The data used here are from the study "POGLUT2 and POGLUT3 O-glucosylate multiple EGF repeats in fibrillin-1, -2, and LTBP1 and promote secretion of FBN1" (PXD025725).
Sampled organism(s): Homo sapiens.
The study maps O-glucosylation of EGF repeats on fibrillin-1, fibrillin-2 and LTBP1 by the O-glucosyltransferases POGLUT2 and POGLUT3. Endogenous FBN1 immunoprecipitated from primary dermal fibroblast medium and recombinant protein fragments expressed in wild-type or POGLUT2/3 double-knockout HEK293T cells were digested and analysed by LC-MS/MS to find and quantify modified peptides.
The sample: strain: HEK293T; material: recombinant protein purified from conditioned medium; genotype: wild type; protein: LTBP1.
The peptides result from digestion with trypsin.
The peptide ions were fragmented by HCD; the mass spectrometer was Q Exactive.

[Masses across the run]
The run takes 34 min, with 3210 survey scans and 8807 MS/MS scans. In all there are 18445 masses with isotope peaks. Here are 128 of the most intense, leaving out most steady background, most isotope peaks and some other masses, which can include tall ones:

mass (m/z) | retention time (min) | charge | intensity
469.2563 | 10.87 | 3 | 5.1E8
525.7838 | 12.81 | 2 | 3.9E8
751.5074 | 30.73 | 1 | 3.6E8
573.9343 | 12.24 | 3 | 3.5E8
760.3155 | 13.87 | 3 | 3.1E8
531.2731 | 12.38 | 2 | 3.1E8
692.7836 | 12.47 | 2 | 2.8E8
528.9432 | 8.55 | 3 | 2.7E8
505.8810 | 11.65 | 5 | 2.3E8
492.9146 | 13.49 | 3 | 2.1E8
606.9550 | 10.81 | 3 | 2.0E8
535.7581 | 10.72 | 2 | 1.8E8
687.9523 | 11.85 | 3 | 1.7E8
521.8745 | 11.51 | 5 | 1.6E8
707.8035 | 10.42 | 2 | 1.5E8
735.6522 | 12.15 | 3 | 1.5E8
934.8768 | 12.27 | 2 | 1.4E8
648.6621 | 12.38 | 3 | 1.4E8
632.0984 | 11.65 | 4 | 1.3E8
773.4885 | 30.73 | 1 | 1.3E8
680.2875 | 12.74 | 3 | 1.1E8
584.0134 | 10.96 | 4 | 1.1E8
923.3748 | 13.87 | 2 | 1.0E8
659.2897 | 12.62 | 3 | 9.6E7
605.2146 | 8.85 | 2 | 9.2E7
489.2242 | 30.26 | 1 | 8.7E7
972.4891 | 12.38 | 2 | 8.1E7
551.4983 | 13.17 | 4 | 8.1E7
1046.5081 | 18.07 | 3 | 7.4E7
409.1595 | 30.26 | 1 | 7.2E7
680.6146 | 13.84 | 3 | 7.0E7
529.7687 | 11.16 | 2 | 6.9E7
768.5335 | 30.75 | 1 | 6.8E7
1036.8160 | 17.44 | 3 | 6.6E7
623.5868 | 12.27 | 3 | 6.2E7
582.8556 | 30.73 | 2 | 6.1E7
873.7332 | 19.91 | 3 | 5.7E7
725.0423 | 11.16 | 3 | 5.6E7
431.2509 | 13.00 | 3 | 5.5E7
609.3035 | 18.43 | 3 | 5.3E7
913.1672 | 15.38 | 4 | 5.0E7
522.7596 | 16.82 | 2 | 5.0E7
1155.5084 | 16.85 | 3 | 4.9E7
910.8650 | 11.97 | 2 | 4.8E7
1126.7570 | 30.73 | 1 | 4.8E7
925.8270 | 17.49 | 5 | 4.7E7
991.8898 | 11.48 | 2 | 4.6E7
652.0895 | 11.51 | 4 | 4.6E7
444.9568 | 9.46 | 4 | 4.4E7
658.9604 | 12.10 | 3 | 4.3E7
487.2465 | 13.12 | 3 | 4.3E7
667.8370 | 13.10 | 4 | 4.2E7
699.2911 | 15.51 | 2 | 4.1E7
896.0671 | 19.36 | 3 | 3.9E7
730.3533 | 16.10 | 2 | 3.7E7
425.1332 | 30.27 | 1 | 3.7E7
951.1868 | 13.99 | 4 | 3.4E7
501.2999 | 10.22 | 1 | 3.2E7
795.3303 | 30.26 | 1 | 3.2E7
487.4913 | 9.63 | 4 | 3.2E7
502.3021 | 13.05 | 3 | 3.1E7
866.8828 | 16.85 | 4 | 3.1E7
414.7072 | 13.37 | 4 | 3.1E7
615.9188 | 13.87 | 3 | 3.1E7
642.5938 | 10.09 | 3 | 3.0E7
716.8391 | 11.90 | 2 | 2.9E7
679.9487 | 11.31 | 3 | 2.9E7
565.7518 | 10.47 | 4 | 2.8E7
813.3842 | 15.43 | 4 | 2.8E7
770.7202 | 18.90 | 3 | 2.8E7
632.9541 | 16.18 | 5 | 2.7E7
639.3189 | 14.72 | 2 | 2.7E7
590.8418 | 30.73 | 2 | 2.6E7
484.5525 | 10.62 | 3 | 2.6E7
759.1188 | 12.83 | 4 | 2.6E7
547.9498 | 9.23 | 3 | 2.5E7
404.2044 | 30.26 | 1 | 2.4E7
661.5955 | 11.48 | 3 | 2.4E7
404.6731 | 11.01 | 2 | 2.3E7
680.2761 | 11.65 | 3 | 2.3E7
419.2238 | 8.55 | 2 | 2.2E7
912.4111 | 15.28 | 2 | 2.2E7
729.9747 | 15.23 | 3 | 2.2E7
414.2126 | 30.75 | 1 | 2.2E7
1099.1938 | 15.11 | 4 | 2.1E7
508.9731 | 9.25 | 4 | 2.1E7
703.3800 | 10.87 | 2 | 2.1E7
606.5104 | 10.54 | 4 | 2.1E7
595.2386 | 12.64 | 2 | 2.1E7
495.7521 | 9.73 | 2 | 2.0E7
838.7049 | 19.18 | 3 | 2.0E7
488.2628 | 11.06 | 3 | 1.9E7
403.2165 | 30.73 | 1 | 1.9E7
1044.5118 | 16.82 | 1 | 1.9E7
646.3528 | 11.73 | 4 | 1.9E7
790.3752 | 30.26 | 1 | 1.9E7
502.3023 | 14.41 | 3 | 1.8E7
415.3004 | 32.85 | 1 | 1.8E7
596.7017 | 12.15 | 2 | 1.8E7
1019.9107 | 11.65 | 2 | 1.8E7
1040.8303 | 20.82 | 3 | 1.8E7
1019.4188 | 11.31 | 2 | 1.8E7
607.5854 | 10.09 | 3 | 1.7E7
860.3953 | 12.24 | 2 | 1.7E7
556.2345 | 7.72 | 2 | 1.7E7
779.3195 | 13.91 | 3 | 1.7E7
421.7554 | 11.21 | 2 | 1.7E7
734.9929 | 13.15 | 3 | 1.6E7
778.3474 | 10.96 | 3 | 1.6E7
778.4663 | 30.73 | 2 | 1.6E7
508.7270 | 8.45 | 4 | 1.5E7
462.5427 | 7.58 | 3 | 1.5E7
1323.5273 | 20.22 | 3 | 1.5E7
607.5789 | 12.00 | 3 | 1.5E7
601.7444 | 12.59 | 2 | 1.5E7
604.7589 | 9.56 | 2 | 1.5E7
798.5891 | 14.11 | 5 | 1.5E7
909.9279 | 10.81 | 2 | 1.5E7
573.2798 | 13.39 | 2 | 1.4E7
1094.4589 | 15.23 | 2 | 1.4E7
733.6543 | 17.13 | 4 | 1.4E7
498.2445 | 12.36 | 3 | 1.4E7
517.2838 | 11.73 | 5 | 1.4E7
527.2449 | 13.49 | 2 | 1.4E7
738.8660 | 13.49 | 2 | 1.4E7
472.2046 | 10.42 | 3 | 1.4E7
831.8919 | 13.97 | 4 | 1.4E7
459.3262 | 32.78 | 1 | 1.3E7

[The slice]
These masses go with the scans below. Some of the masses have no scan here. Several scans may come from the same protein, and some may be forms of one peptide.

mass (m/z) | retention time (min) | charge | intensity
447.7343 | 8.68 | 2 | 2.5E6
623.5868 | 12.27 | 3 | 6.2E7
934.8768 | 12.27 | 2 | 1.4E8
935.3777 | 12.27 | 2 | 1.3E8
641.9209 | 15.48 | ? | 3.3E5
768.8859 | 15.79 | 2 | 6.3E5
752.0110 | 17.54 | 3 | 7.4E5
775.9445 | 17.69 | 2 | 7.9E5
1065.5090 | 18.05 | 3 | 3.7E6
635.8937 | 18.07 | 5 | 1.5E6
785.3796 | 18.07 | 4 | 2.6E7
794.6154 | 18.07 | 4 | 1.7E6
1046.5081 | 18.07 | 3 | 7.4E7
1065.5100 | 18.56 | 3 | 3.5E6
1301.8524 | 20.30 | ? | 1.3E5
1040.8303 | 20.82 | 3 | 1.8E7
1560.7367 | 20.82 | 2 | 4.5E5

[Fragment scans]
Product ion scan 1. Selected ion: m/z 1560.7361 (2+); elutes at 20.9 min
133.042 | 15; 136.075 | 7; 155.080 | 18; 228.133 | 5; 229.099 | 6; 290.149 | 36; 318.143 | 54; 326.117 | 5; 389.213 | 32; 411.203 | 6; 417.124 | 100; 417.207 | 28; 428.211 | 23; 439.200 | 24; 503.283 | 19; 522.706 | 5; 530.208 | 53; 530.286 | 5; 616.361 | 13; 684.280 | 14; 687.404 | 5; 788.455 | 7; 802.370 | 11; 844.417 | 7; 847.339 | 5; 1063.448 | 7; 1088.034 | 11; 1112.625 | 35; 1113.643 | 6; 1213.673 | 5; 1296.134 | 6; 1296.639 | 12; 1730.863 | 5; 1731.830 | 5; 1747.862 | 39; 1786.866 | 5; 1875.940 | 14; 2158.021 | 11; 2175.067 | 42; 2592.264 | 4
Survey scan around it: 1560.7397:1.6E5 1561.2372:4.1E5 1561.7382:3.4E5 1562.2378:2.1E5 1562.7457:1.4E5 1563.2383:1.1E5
Sequence: C(+39.99)LC(+57.02)LPGYVPSDKPNYC(+57.02)TPLNTALNLEK
Reliability: 75%
Alternative assignments: another sequence or form 25%
From: Latent-transforming growth factor beta-binding protein 1 (LTBP1, Q14766), if the peptide is right
Fragment assignments: b3 (417.124); internal PGY (318.143); b4 (530.208); y19 (2175.067); y15 (1747.862); y10 (1112.625); internal PSDK (428.211); y4 (503.283); internal PG (155.080); Imm-C(cam) (133.042); y16 (1875.940); b6 (684.280); y5 (616.361); y23 2+ M+1 (1296.639); y19-NH3 (2158.021); y19 2+ (1088.034); Imm-Y (136.075); y7 (788.455); a2 (229.099); y23 2+ (1296.134); y11 (1213.673); b7 (847.339); y6 (687.404); internal LN (228.133)

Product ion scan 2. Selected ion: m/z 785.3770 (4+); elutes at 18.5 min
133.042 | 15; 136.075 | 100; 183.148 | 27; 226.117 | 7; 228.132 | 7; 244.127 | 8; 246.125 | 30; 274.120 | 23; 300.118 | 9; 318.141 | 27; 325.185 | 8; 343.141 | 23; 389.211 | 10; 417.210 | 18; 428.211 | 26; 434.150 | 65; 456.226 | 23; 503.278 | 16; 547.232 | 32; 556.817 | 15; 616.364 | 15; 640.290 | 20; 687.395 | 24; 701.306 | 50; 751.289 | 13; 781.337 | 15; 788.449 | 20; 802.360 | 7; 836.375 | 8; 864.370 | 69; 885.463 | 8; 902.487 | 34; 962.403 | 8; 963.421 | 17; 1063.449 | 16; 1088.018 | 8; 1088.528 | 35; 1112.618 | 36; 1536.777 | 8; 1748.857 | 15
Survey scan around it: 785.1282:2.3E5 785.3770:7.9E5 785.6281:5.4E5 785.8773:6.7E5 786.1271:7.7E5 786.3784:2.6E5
Sequence: C(+57.02)LC(+57.02)LPGYVPSDKPN(+0.98)YC(+57.02)TPLNTALNLEK
Reliability: 75%
Alternative assignments: C(+57.02)LC(+57.02)LPGYVPSDKPNYC(+57.02)TPLNTALNLEK at M+1 15%
The extra dalton could be deamidation or an isotope peak.
From: Latent-transforming growth factor beta-binding protein 1 (LTBP1, Q14766)
Fragment assignments (best match): Imm-Y (136.075); b7 (864.370); b3 (434.150); b6 (701.306); y10 (1112.618); y19 2+ (1088.528); y8 (902.487); b4 (547.232); a2 (246.125); internal PGY (318.141); internal PSDK (428.211); y6 (687.395); b2 (274.120); y7 (788.449); internal PSDKPN(+0.98) (640.290); internal PGYV (417.210); b16 2+ (963.421); y4 (503.278); a1 (133.042); y5 (616.364); y15 (1748.857); y10 2+ (556.817); internal PSD (300.118); a7 (836.375); internal PLN (325.185); internal DK (244.127); y8-NH3 (885.463); y13 (1536.777); internal LN (228.132)

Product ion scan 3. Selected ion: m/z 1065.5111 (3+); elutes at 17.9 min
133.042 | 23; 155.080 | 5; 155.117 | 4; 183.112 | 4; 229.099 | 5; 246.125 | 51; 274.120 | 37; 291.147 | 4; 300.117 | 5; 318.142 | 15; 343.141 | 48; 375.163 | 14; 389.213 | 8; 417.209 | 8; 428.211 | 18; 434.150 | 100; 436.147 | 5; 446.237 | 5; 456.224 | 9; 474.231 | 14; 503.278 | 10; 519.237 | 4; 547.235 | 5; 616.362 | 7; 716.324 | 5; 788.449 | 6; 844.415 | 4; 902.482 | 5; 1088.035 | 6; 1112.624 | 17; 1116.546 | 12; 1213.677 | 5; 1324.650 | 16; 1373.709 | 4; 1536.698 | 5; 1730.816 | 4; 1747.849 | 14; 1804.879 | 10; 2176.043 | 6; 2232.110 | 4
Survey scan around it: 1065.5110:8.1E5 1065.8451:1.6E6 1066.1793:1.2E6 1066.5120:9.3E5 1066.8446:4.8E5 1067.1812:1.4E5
Sequence: C(+57.02)LC(+57.02)LPGYVPSDK(+57.02)PNYC(+57.02)TPLNTALNLEK
Reliability: 30%
Alternative assignments: C(+57.02)LC(+57.02)LPGYVPSD(+57.02)KPNYC(+57.02)TPLNTALNLEK 5%; another sequence or form 65%
Too few site-determining ions to place the modification firmly.
From: Latent-transforming growth factor beta-binding protein 1 (LTBP1, Q14766), if the peptide is right
Fragment assignments (best match): b3 (434.150); a2 (246.125); b2 (274.120); a1 (133.042); y10 (1112.624); y23 2+ (1324.650); internal PGY (318.142); internal PNY (375.163); y15 (1747.849); y19 2+ (1116.546); y4 (503.278); internal PGYV (417.209); y5 (616.362); y7 (788.449); y11 (1213.677); internal PG (155.080); b4 (547.235); internal PSD (300.117); y8 (902.482); y19 (2232.110); y12 (1373.709); a4 (519.237); y15-NH3 (1730.816)

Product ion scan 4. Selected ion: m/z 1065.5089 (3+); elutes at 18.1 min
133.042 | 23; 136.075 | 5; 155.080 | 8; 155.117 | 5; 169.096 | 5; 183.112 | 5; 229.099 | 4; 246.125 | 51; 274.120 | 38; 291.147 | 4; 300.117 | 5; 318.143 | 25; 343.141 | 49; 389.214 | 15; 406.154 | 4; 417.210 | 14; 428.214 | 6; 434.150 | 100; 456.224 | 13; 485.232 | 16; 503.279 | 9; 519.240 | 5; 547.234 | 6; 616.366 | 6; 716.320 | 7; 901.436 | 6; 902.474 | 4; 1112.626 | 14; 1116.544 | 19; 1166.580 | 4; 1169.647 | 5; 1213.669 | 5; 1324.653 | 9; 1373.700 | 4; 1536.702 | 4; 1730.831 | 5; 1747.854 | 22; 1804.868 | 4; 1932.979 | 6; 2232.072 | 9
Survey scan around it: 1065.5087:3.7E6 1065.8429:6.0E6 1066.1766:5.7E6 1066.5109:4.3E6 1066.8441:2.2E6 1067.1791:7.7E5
Sequence: C(+57.02)LC(+57.02)LPGYVPSDK(+57.02)PNYC(+57.02)TPLNTALNLEK
Reliability: 35%
Alternative assignments: another sequence or form 65%
From: Latent-transforming growth factor beta-binding protein 1 (LTBP1, Q14766), if the peptide is right
Fragment assignments: b3 (434.150); a2 (246.125); b2 (274.120); internal PGY (318.143); a1 (133.042); y15 (1747.854); y19 2+ (1116.544); internal PSDK(+57.02) (485.232); y10 (1112.626); internal PGYV (417.210); y4 (503.279); y19 (2232.072); y23 2+ (1324.653); internal PG (155.080); y5 (616.366); y16 (1932.979); b4 (547.234); y11 (1213.669); a4 (519.240); internal PSD (300.117); Imm-Y (136.075); y15-NH3 (1730.831); y12 (1373.700); a3 (406.154)

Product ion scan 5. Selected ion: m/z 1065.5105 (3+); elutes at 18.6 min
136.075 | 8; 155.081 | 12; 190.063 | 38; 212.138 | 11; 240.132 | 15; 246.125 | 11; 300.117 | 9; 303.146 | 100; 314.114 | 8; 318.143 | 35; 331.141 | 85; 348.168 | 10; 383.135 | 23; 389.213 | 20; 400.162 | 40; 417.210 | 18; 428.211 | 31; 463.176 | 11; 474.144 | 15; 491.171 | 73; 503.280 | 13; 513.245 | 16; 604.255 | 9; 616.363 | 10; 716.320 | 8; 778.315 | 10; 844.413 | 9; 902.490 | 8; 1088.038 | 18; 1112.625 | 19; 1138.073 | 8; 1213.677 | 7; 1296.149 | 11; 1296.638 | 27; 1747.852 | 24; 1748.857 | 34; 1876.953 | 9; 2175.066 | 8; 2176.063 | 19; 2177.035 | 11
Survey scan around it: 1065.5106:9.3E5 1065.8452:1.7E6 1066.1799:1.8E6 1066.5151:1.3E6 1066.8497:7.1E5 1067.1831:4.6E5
Sequence: (+57.02)-C(+57.02)LC(+57.02)LPGYVPSDKPNYC(+57.02)TPLNTALNLEK
Reliability: 35%
Alternative assignments: another sequence or form 65%
From: Latent-transforming growth factor beta-binding protein 1 (LTBP1, Q14766), if the peptide is right
Fragment assignments: a2 (303.146); b2 (331.141); b3 (491.171); a1 (190.063); internal PGY (318.143); y15 M+1 (1748.857); internal PSDK (428.211); y15 (1747.852); y10 (1112.625); y19 M+1 (2176.063); y19 2+ (1088.038); internal PGYV (417.210); y4 (503.280); internal PG (155.081); y23 2+ (1296.149); a3 (463.176); y5 (616.363); b4 (604.255); internal PSD (300.117); Imm-Y (136.075); y8 (902.490); y19 (2175.066); y11 (1213.677)

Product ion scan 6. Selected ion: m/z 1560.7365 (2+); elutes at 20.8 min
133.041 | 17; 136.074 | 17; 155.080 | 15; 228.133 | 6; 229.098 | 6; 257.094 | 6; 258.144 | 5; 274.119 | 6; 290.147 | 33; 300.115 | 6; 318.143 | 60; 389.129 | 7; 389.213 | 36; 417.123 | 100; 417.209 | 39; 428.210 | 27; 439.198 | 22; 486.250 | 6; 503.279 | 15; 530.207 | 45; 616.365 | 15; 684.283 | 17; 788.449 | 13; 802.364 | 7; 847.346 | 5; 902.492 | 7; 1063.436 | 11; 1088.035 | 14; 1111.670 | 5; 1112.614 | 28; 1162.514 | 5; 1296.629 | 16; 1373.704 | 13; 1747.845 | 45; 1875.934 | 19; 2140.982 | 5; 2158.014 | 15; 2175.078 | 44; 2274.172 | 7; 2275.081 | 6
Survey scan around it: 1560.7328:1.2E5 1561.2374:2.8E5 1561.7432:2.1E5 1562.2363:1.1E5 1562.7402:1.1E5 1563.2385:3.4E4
Sequence: C(+39.99)LC(+57.02)LPGYVPSDKPNYC(+57.02)TPLNTALNLEK
Reliability: 75%
Alternative assignments: another sequence or form 25%
From: Latent-transforming growth factor beta-binding protein 1 (LTBP1, Q14766), if the peptide is right
Fragment assignments: b3 (417.123); internal PGY (318.143); b4 (530.207); y15 (1747.845); y19 (2175.078); internal PGYV (417.209); y10 (1112.614); internal PSDK (428.210); y16 (1875.934); b6 (684.283); Imm-C(cam) (133.041); Imm-Y (136.074); y5 (616.365); internal PG (155.080); y19-NH3 (2158.014); y4 (503.279); y19 2+ (1088.035); y12 (1373.704); y7 (788.449); y8 (902.492); a3 (389.129); y4-NH3 (486.250); b2 (257.094); internal LC(+57.02) (274.119); internal PSD (300.115); internal LN (228.133); a2 (229.098); y2-H2O (258.144); b7 (847.346)

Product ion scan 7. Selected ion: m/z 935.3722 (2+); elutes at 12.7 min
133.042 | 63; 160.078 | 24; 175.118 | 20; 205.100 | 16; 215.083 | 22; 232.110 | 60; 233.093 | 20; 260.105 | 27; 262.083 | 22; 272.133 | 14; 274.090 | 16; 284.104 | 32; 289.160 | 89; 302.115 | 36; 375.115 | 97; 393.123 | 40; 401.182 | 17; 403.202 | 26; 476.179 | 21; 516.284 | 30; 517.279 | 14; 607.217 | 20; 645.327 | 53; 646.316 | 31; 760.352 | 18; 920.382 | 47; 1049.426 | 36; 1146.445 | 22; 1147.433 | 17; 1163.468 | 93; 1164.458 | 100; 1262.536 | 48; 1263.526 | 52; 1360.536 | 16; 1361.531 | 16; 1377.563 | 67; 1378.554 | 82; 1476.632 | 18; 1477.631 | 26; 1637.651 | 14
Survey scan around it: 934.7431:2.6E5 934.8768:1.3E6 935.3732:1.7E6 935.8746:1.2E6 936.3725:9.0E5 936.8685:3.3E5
Sequence: MTC(+57.02)VDVNEC(+57.02)DELNNR at M+1
Reliability: 75%
Alternative assignments: MTC(+57.02)VDVN(+0.98)EC(+57.02)DELNNR 10%
The extra dalton could be deamidation or an isotope peak.
From: Latent-transforming growth factor beta-binding protein 1 (LTBP1, Q14766)
Fragment assignments (best match): b3-H2O (375.115); y9 (1163.468); y2 (289.160); y11 M+1 (1378.554); y11 (1377.563); Imm-C(cam) (133.042); internal C(+57.02)V-CO (232.110); y5 (645.327); y10 (1262.536); y7 (920.382); b3 (393.123); y8 (1049.426); y4 (516.284); internal C(+57.02)V (260.105); y12 M+1 (1477.631); y3 (403.202); internal TC(+57.02) (262.083); b2-H2O (215.083); y9-NH3 (1146.445); internal TC(+57.02)VD (476.179); y1 (175.118); b5 (607.217); b2 (233.093); y12 (1476.632); y6 (760.352); a2 (205.100); y11-NH3 (1360.536); y11-NH3 M+1 (1361.531); y2-NH3 (272.133)

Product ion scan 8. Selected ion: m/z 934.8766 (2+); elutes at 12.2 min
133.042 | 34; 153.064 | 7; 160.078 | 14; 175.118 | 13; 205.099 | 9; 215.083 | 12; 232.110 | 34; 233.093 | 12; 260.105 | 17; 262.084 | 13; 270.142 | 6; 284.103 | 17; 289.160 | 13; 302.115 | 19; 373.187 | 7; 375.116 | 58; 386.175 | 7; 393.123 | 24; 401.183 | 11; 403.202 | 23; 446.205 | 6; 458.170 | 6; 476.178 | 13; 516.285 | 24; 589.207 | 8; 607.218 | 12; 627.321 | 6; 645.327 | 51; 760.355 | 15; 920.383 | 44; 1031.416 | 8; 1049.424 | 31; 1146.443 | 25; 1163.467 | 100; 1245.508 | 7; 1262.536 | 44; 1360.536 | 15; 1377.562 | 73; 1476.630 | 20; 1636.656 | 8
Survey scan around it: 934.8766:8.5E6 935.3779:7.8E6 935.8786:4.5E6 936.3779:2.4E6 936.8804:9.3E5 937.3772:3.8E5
Sequence: MTC(+57.02)VDVNEC(+57.02)DELNNR
Reliability: 99%
From: Latent-transforming growth factor beta-binding protein 1 (LTBP1, Q14766)
Fragment assignments: y9 (1163.467); y11 (1377.562); b3-H2O (375.116); y5 (645.327); y10 (1262.536); y7 (920.383); Imm-C(cam) (133.042); internal C(+57.02)V-CO (232.110); y8 (1049.424); y9-NH3 (1146.443); y4 (516.285); b3 (393.123); y3 (403.202); y12 (1476.630); internal C(+57.02)V (260.105); y6 (760.355); y11-NH3 (1360.536); internal TC(+57.02) (262.084); internal TC(+57.02)VD (476.178); y1 (175.118); y2 (289.160); b2 (233.093); b5 (607.218); b2-H2O (215.083); a2 (205.099); y8-H2O (1031.416); b5-H2O (589.207); y13 (1636.656); y3-NH3 (386.175); y10-NH3 (1245.508); y5-H2O (627.321)

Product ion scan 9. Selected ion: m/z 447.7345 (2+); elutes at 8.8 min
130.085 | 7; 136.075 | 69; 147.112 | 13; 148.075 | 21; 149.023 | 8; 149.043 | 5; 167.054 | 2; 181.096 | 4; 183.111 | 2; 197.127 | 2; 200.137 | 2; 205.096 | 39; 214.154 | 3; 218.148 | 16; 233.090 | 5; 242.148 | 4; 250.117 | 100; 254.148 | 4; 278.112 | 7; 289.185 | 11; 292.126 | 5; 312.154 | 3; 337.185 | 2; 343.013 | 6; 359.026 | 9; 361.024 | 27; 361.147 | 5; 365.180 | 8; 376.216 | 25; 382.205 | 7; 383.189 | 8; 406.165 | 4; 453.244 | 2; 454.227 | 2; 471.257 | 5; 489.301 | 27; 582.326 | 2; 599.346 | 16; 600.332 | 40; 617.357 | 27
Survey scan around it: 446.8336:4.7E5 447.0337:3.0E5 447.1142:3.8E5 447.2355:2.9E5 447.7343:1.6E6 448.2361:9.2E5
Sequence: (+57.02)-FSNISAAK
Reliability: 90%
From: T-complex protein 1 subunit delta (CCT4, P50991) (or a close relative)
Fragment assignments: b1 (205.096); y5 (489.301); y4 (376.216); y2 (218.148); y1 (147.112); y3 (289.185); y1-NH3 (130.085); b2 (292.126); b3 (406.165); y2-H2O (200.137)

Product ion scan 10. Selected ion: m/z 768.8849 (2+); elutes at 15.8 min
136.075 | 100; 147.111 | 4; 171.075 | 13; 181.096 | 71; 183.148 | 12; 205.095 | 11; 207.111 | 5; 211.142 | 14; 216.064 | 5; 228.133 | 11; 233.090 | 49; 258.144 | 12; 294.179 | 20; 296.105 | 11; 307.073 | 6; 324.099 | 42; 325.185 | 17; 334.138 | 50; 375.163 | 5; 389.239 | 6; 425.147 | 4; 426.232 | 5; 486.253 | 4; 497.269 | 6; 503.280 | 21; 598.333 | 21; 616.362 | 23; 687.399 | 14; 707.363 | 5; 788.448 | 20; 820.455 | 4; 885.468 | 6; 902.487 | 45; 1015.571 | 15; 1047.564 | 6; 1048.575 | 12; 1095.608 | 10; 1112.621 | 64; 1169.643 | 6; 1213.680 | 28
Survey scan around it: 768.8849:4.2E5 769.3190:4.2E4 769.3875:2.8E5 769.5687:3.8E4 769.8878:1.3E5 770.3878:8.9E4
Sequence: YC(+57.02)TPLNTALNLEK
Reliability: 99%
From: Latent-transforming growth factor beta-binding protein 1 (LTBP1, Q14766)
Fragment assignments: Imm-Y (136.075); y10 (1112.621); y8 (902.487); b2 (324.099); y11 (1213.680); y5 (616.362); y11-H2O 2+ (598.333); y4 (503.280); y7 (788.448); internal PLN (325.185); y9 (1015.571); internal PL (211.142); y6 (687.399); internal PL-CO (183.148); y2-H2O (258.144); a2 (296.105); internal LN (228.133); y10-NH3 (1095.608); internal PLNTA (497.269); y8-NH3 (885.468); y3 (389.239); internal TPLN (426.232); y4-NH3 (486.253); y1 (147.111); b3 (425.147)

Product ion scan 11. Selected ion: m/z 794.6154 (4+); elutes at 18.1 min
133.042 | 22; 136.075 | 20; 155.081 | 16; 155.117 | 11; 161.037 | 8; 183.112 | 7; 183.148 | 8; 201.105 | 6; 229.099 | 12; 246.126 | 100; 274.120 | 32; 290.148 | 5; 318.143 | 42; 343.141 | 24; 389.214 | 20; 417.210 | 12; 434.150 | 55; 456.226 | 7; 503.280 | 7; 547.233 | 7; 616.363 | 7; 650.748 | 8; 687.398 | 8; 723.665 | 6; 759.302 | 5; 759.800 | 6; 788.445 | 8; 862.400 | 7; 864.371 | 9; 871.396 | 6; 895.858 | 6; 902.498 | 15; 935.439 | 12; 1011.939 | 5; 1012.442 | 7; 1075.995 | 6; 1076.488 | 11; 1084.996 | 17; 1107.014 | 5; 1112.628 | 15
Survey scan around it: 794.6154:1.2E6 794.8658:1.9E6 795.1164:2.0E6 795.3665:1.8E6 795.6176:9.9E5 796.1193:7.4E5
Sequence: C(+57.02)LC(+57.02)LPGYVPSDKPNYC(+57.02)TPLNTALNLEK, carrying a calcium ion in place of two protons (+37.947 Da) at an undetermined site
Reliability: 40%
Alternative assignments: another sequence or form 60%
From: Latent-transforming growth factor beta-binding protein 1 (LTBP1, Q14766), if the peptide is right
Fragment assignments: a2 (246.126); b3 (434.150); internal PGY (318.143); b2 (274.120); a1 (133.042); Imm-Y (136.075); internal PG (155.081); y10 (1112.628); y8 (902.498); internal PGYV (417.210); b7 (864.371); y6 (687.398); y7 (788.445); y5 (616.363); b4 (547.233); y4 (503.280); y19 2+ (1107.014)

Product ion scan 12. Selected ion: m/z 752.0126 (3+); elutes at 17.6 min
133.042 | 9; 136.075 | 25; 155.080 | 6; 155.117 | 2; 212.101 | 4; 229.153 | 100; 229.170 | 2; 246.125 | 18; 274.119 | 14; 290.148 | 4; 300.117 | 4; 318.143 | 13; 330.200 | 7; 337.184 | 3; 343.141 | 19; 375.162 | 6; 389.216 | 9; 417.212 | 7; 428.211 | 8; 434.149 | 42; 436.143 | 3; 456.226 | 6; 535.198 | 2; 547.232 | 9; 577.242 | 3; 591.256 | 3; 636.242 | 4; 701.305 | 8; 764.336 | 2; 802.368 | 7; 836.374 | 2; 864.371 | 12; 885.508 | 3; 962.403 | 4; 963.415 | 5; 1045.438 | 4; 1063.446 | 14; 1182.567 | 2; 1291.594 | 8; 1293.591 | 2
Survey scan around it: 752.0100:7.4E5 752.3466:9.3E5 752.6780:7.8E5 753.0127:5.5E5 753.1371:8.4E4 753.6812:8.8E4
Sequence: C(+57.02)LC(+57.02)LPGYVPSDKPNYC(+57.02)TPL
Reliability: 90%
From: Latent-transforming growth factor beta-binding protein 1 (LTBP1, Q14766)
Fragment assignments: y2 (229.153); b3 (434.149); Imm-Y (136.075); a2 (246.125); b2 (274.119); internal PGY (318.143); b7 (864.371); b4 (547.232); a1 (133.042); y11 (1291.594); internal PSDK (428.211); b6 (701.305); internal PGYV (417.212); y3 (330.200); internal PG (155.080); internal PNY (375.162); internal PSD (300.117); internal PN (212.101); internal PNYC(+57.02)T (636.242); a7 (836.374)

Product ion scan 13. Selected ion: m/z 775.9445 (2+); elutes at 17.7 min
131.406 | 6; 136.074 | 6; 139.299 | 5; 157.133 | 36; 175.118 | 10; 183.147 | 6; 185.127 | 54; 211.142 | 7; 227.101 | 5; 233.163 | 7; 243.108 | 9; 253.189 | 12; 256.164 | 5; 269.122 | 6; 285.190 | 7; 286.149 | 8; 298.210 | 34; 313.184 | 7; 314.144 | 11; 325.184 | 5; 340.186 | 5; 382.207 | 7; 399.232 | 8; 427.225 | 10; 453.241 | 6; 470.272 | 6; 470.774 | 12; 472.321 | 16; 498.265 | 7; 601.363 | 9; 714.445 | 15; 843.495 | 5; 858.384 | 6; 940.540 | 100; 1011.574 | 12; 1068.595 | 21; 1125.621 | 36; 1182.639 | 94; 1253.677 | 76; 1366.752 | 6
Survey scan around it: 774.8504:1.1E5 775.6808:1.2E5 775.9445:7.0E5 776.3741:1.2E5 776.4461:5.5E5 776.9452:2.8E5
Sequence: ALIAGGGAPEIELALR
Reliability: 99%
From: T-complex protein 1 subunit delta (CCT4, P50991)
Fragment assignments: y8 (940.540); y12 (1182.639); y13 (1253.677); b2 (185.127); a2 (157.133); y11 (1125.621); b3 (298.210); y10 (1068.595); y4 (472.321); y6 (714.445); y9 (1011.574); y8 2+ (470.774); y1 (175.118); internal AGGG (243.108); y5 (601.363); y14 (1366.752); internal PE (227.101); y7 (843.495); internal PEI (340.186)

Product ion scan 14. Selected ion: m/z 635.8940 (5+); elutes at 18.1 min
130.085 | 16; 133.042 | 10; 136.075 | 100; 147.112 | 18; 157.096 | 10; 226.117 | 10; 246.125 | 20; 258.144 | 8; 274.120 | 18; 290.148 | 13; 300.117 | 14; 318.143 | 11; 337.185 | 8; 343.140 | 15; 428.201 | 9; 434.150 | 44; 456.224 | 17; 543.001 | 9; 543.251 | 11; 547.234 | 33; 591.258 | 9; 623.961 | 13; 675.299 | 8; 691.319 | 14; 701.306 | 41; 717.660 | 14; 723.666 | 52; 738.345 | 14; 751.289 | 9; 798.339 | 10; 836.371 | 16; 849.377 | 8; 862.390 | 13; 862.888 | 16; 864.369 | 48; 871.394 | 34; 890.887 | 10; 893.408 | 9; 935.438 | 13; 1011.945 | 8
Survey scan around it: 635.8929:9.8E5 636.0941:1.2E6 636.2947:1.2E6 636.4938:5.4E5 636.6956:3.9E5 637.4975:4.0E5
Sequence: C(+57.02)LC(+57.02)LPGYVPSDKPNYC(+57.02)TPLNTALNLEK with a calcium ion in place of two protons (+37.947 Da); the site is not settled
Reliability: 40%
Alternative assignments: another sequence or form 60%
From: Latent-transforming growth factor beta-binding protein 1 (LTBP1, Q14766), if the peptide is right
Fragment assignments: Imm-Y (136.075); b7 (864.369); b3 (434.150); b6 (701.306); b4 (547.234); a2 (246.125); y1 (147.112); b2 (274.120); y1-NH3 (130.085); a7 (836.371); y19 3+ (738.345); internal PGY (318.143); a1 (133.042); y2-H2O (258.144)

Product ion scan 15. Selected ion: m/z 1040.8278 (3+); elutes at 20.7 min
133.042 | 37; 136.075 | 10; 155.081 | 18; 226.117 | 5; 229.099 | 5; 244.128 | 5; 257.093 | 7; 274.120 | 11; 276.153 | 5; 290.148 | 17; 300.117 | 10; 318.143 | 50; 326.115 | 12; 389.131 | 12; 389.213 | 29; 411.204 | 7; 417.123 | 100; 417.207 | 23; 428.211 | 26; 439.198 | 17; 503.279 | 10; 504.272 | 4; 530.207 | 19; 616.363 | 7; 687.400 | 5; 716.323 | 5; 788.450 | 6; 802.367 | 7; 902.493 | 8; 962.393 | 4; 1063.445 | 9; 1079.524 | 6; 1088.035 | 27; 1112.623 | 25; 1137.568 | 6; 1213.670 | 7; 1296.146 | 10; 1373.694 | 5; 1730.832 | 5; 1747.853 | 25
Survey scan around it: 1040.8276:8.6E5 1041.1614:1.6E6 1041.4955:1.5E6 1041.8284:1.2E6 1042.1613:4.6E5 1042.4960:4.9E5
Sequence: no confident match

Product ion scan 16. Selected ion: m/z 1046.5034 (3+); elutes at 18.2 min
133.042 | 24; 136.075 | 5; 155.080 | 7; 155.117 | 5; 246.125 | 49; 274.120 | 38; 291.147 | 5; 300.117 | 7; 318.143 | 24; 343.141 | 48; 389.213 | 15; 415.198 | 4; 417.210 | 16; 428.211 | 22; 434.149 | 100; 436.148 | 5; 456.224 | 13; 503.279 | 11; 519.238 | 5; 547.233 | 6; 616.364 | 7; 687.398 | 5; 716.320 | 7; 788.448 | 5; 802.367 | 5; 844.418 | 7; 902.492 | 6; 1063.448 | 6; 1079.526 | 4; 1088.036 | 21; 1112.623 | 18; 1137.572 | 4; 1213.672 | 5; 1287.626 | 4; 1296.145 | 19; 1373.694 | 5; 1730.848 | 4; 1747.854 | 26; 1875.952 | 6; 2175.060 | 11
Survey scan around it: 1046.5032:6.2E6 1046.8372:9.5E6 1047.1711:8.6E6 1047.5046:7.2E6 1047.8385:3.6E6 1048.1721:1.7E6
Against scan 12, the neutral mass is about 883.47 Da heavier. Shared peaks include that scan's b2, b3 and b4. Shifted by that mass: scan 12's y2 to 1112.623 (y10 here), y3 to 1213.672 (y11 here), y11 to 2175.060 (y19 here).
Sequence: C(+57.02)LC(+57.02)LPGYVPSDKPNYC(+57.02)TPLNTALNLEK
Reliability: 99%
From: Latent-transforming growth factor beta-binding protein 1 (LTBP1, Q14766)
Fragment assignments: b3 (434.149); a2 (246.125); b2 (274.120); y15 (1747.854); a1 (133.042); internal PGY (318.143); internal PSDK (428.211); y19 2+ (1088.036); y23 2+ (1296.145); y10 (1112.623); internal PGYV (417.210); y19 (2175.060); y4 (503.279); internal PSD (300.117); internal PG (155.080); y5 (616.364); y8 (902.492); y16 (1875.952); b4 (547.233); y11 (1213.672); y12 (1373.694); Imm-Y (136.075); y6 (687.398); y7 (788.448); a4 (519.238); y19-NH3 2+ (1079.526); y20 2+ (1137.572); y23-NH3 2+ (1287.626)

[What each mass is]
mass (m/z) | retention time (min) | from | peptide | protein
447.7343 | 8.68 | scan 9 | (+57.02)-FSNISAAK | CCT4 (or a close relative)
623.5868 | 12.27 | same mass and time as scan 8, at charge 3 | MTC(+57.02)VDVNEC(+57.02)DELNNR | LTBP1
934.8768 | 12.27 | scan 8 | MTC(+57.02)VDVNEC(+57.02)DELNNR | LTBP1
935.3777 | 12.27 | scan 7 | MTC(+57.02)VDVNEC(+57.02)DELNNR at M+1 (uncertain) | LTBP1
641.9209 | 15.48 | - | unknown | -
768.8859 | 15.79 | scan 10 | YC(+57.02)TPLNTALNLEK | LTBP1
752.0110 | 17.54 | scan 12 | C(+57.02)LC(+57.02)LPGYVPSDKPNYC(+57.02)TPL | LTBP1
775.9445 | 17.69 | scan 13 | ALIAGGGAPEIELALR | CCT4
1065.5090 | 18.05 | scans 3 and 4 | C(+57.02)LC(+57.02)LPGYVPSDK(+57.02)PNYC(+57.02)TPLNTALNLEK (only a guess) | LTBP1, if the peptide is right
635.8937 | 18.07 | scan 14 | C(+57.02)LC(+57.02)LPGYVPSDKPNYC(+57.02)TPLNTALNLEK with a calcium ion in place of two protons (+37.947 Da); the site is not settled (only a guess) | LTBP1, if the peptide is right
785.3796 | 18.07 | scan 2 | C(+57.02)LC(+57.02)LPGYVPSDKPN(+0.98)YC(+57.02)TPLNTALNLEK (uncertain) | LTBP1
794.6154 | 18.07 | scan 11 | C(+57.02)LC(+57.02)LPGYVPSDKPNYC(+57.02)TPLNTALNLEK + a calcium ion in place of two protons (+37.947 Da) (site open) (only a guess) | LTBP1, if the peptide is right
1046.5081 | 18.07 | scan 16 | C(+57.02)LC(+57.02)LPGYVPSDKPNYC(+57.02)TPLNTALNLEK | LTBP1
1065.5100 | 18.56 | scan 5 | (+57.02)-C(+57.02)LC(+57.02)LPGYVPSDKPNYC(+57.02)TPLNTALNLEK (only a guess) | LTBP1, if the peptide is right
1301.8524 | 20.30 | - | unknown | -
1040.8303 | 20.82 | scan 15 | unknown | -
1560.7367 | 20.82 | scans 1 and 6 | C(+39.99)LC(+57.02)LPGYVPSDKPNYC(+57.02)TPLNTALNLEK (uncertain) | LTBP1, if the peptide is right

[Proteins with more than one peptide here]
- Scans 2, 7, 8, 10, 12 and 16: 4 peptides of Latent-transforming growth factor beta-binding protein 1 (LTBP1, Q14766). These scans cover residues 1658-1672 and 1690-1716 of its 1721 residues. Scans 1, 3, 4, 5, 6, 11 and 14 may belong here too.
- Scans 9 and 13: 2 peptides of T-complex protein 1 subunit delta (CCT4, P50991). These scans cover residues 35-42 and 420-435 of its 539 residues. 1 of the peptides could also come from a close relative.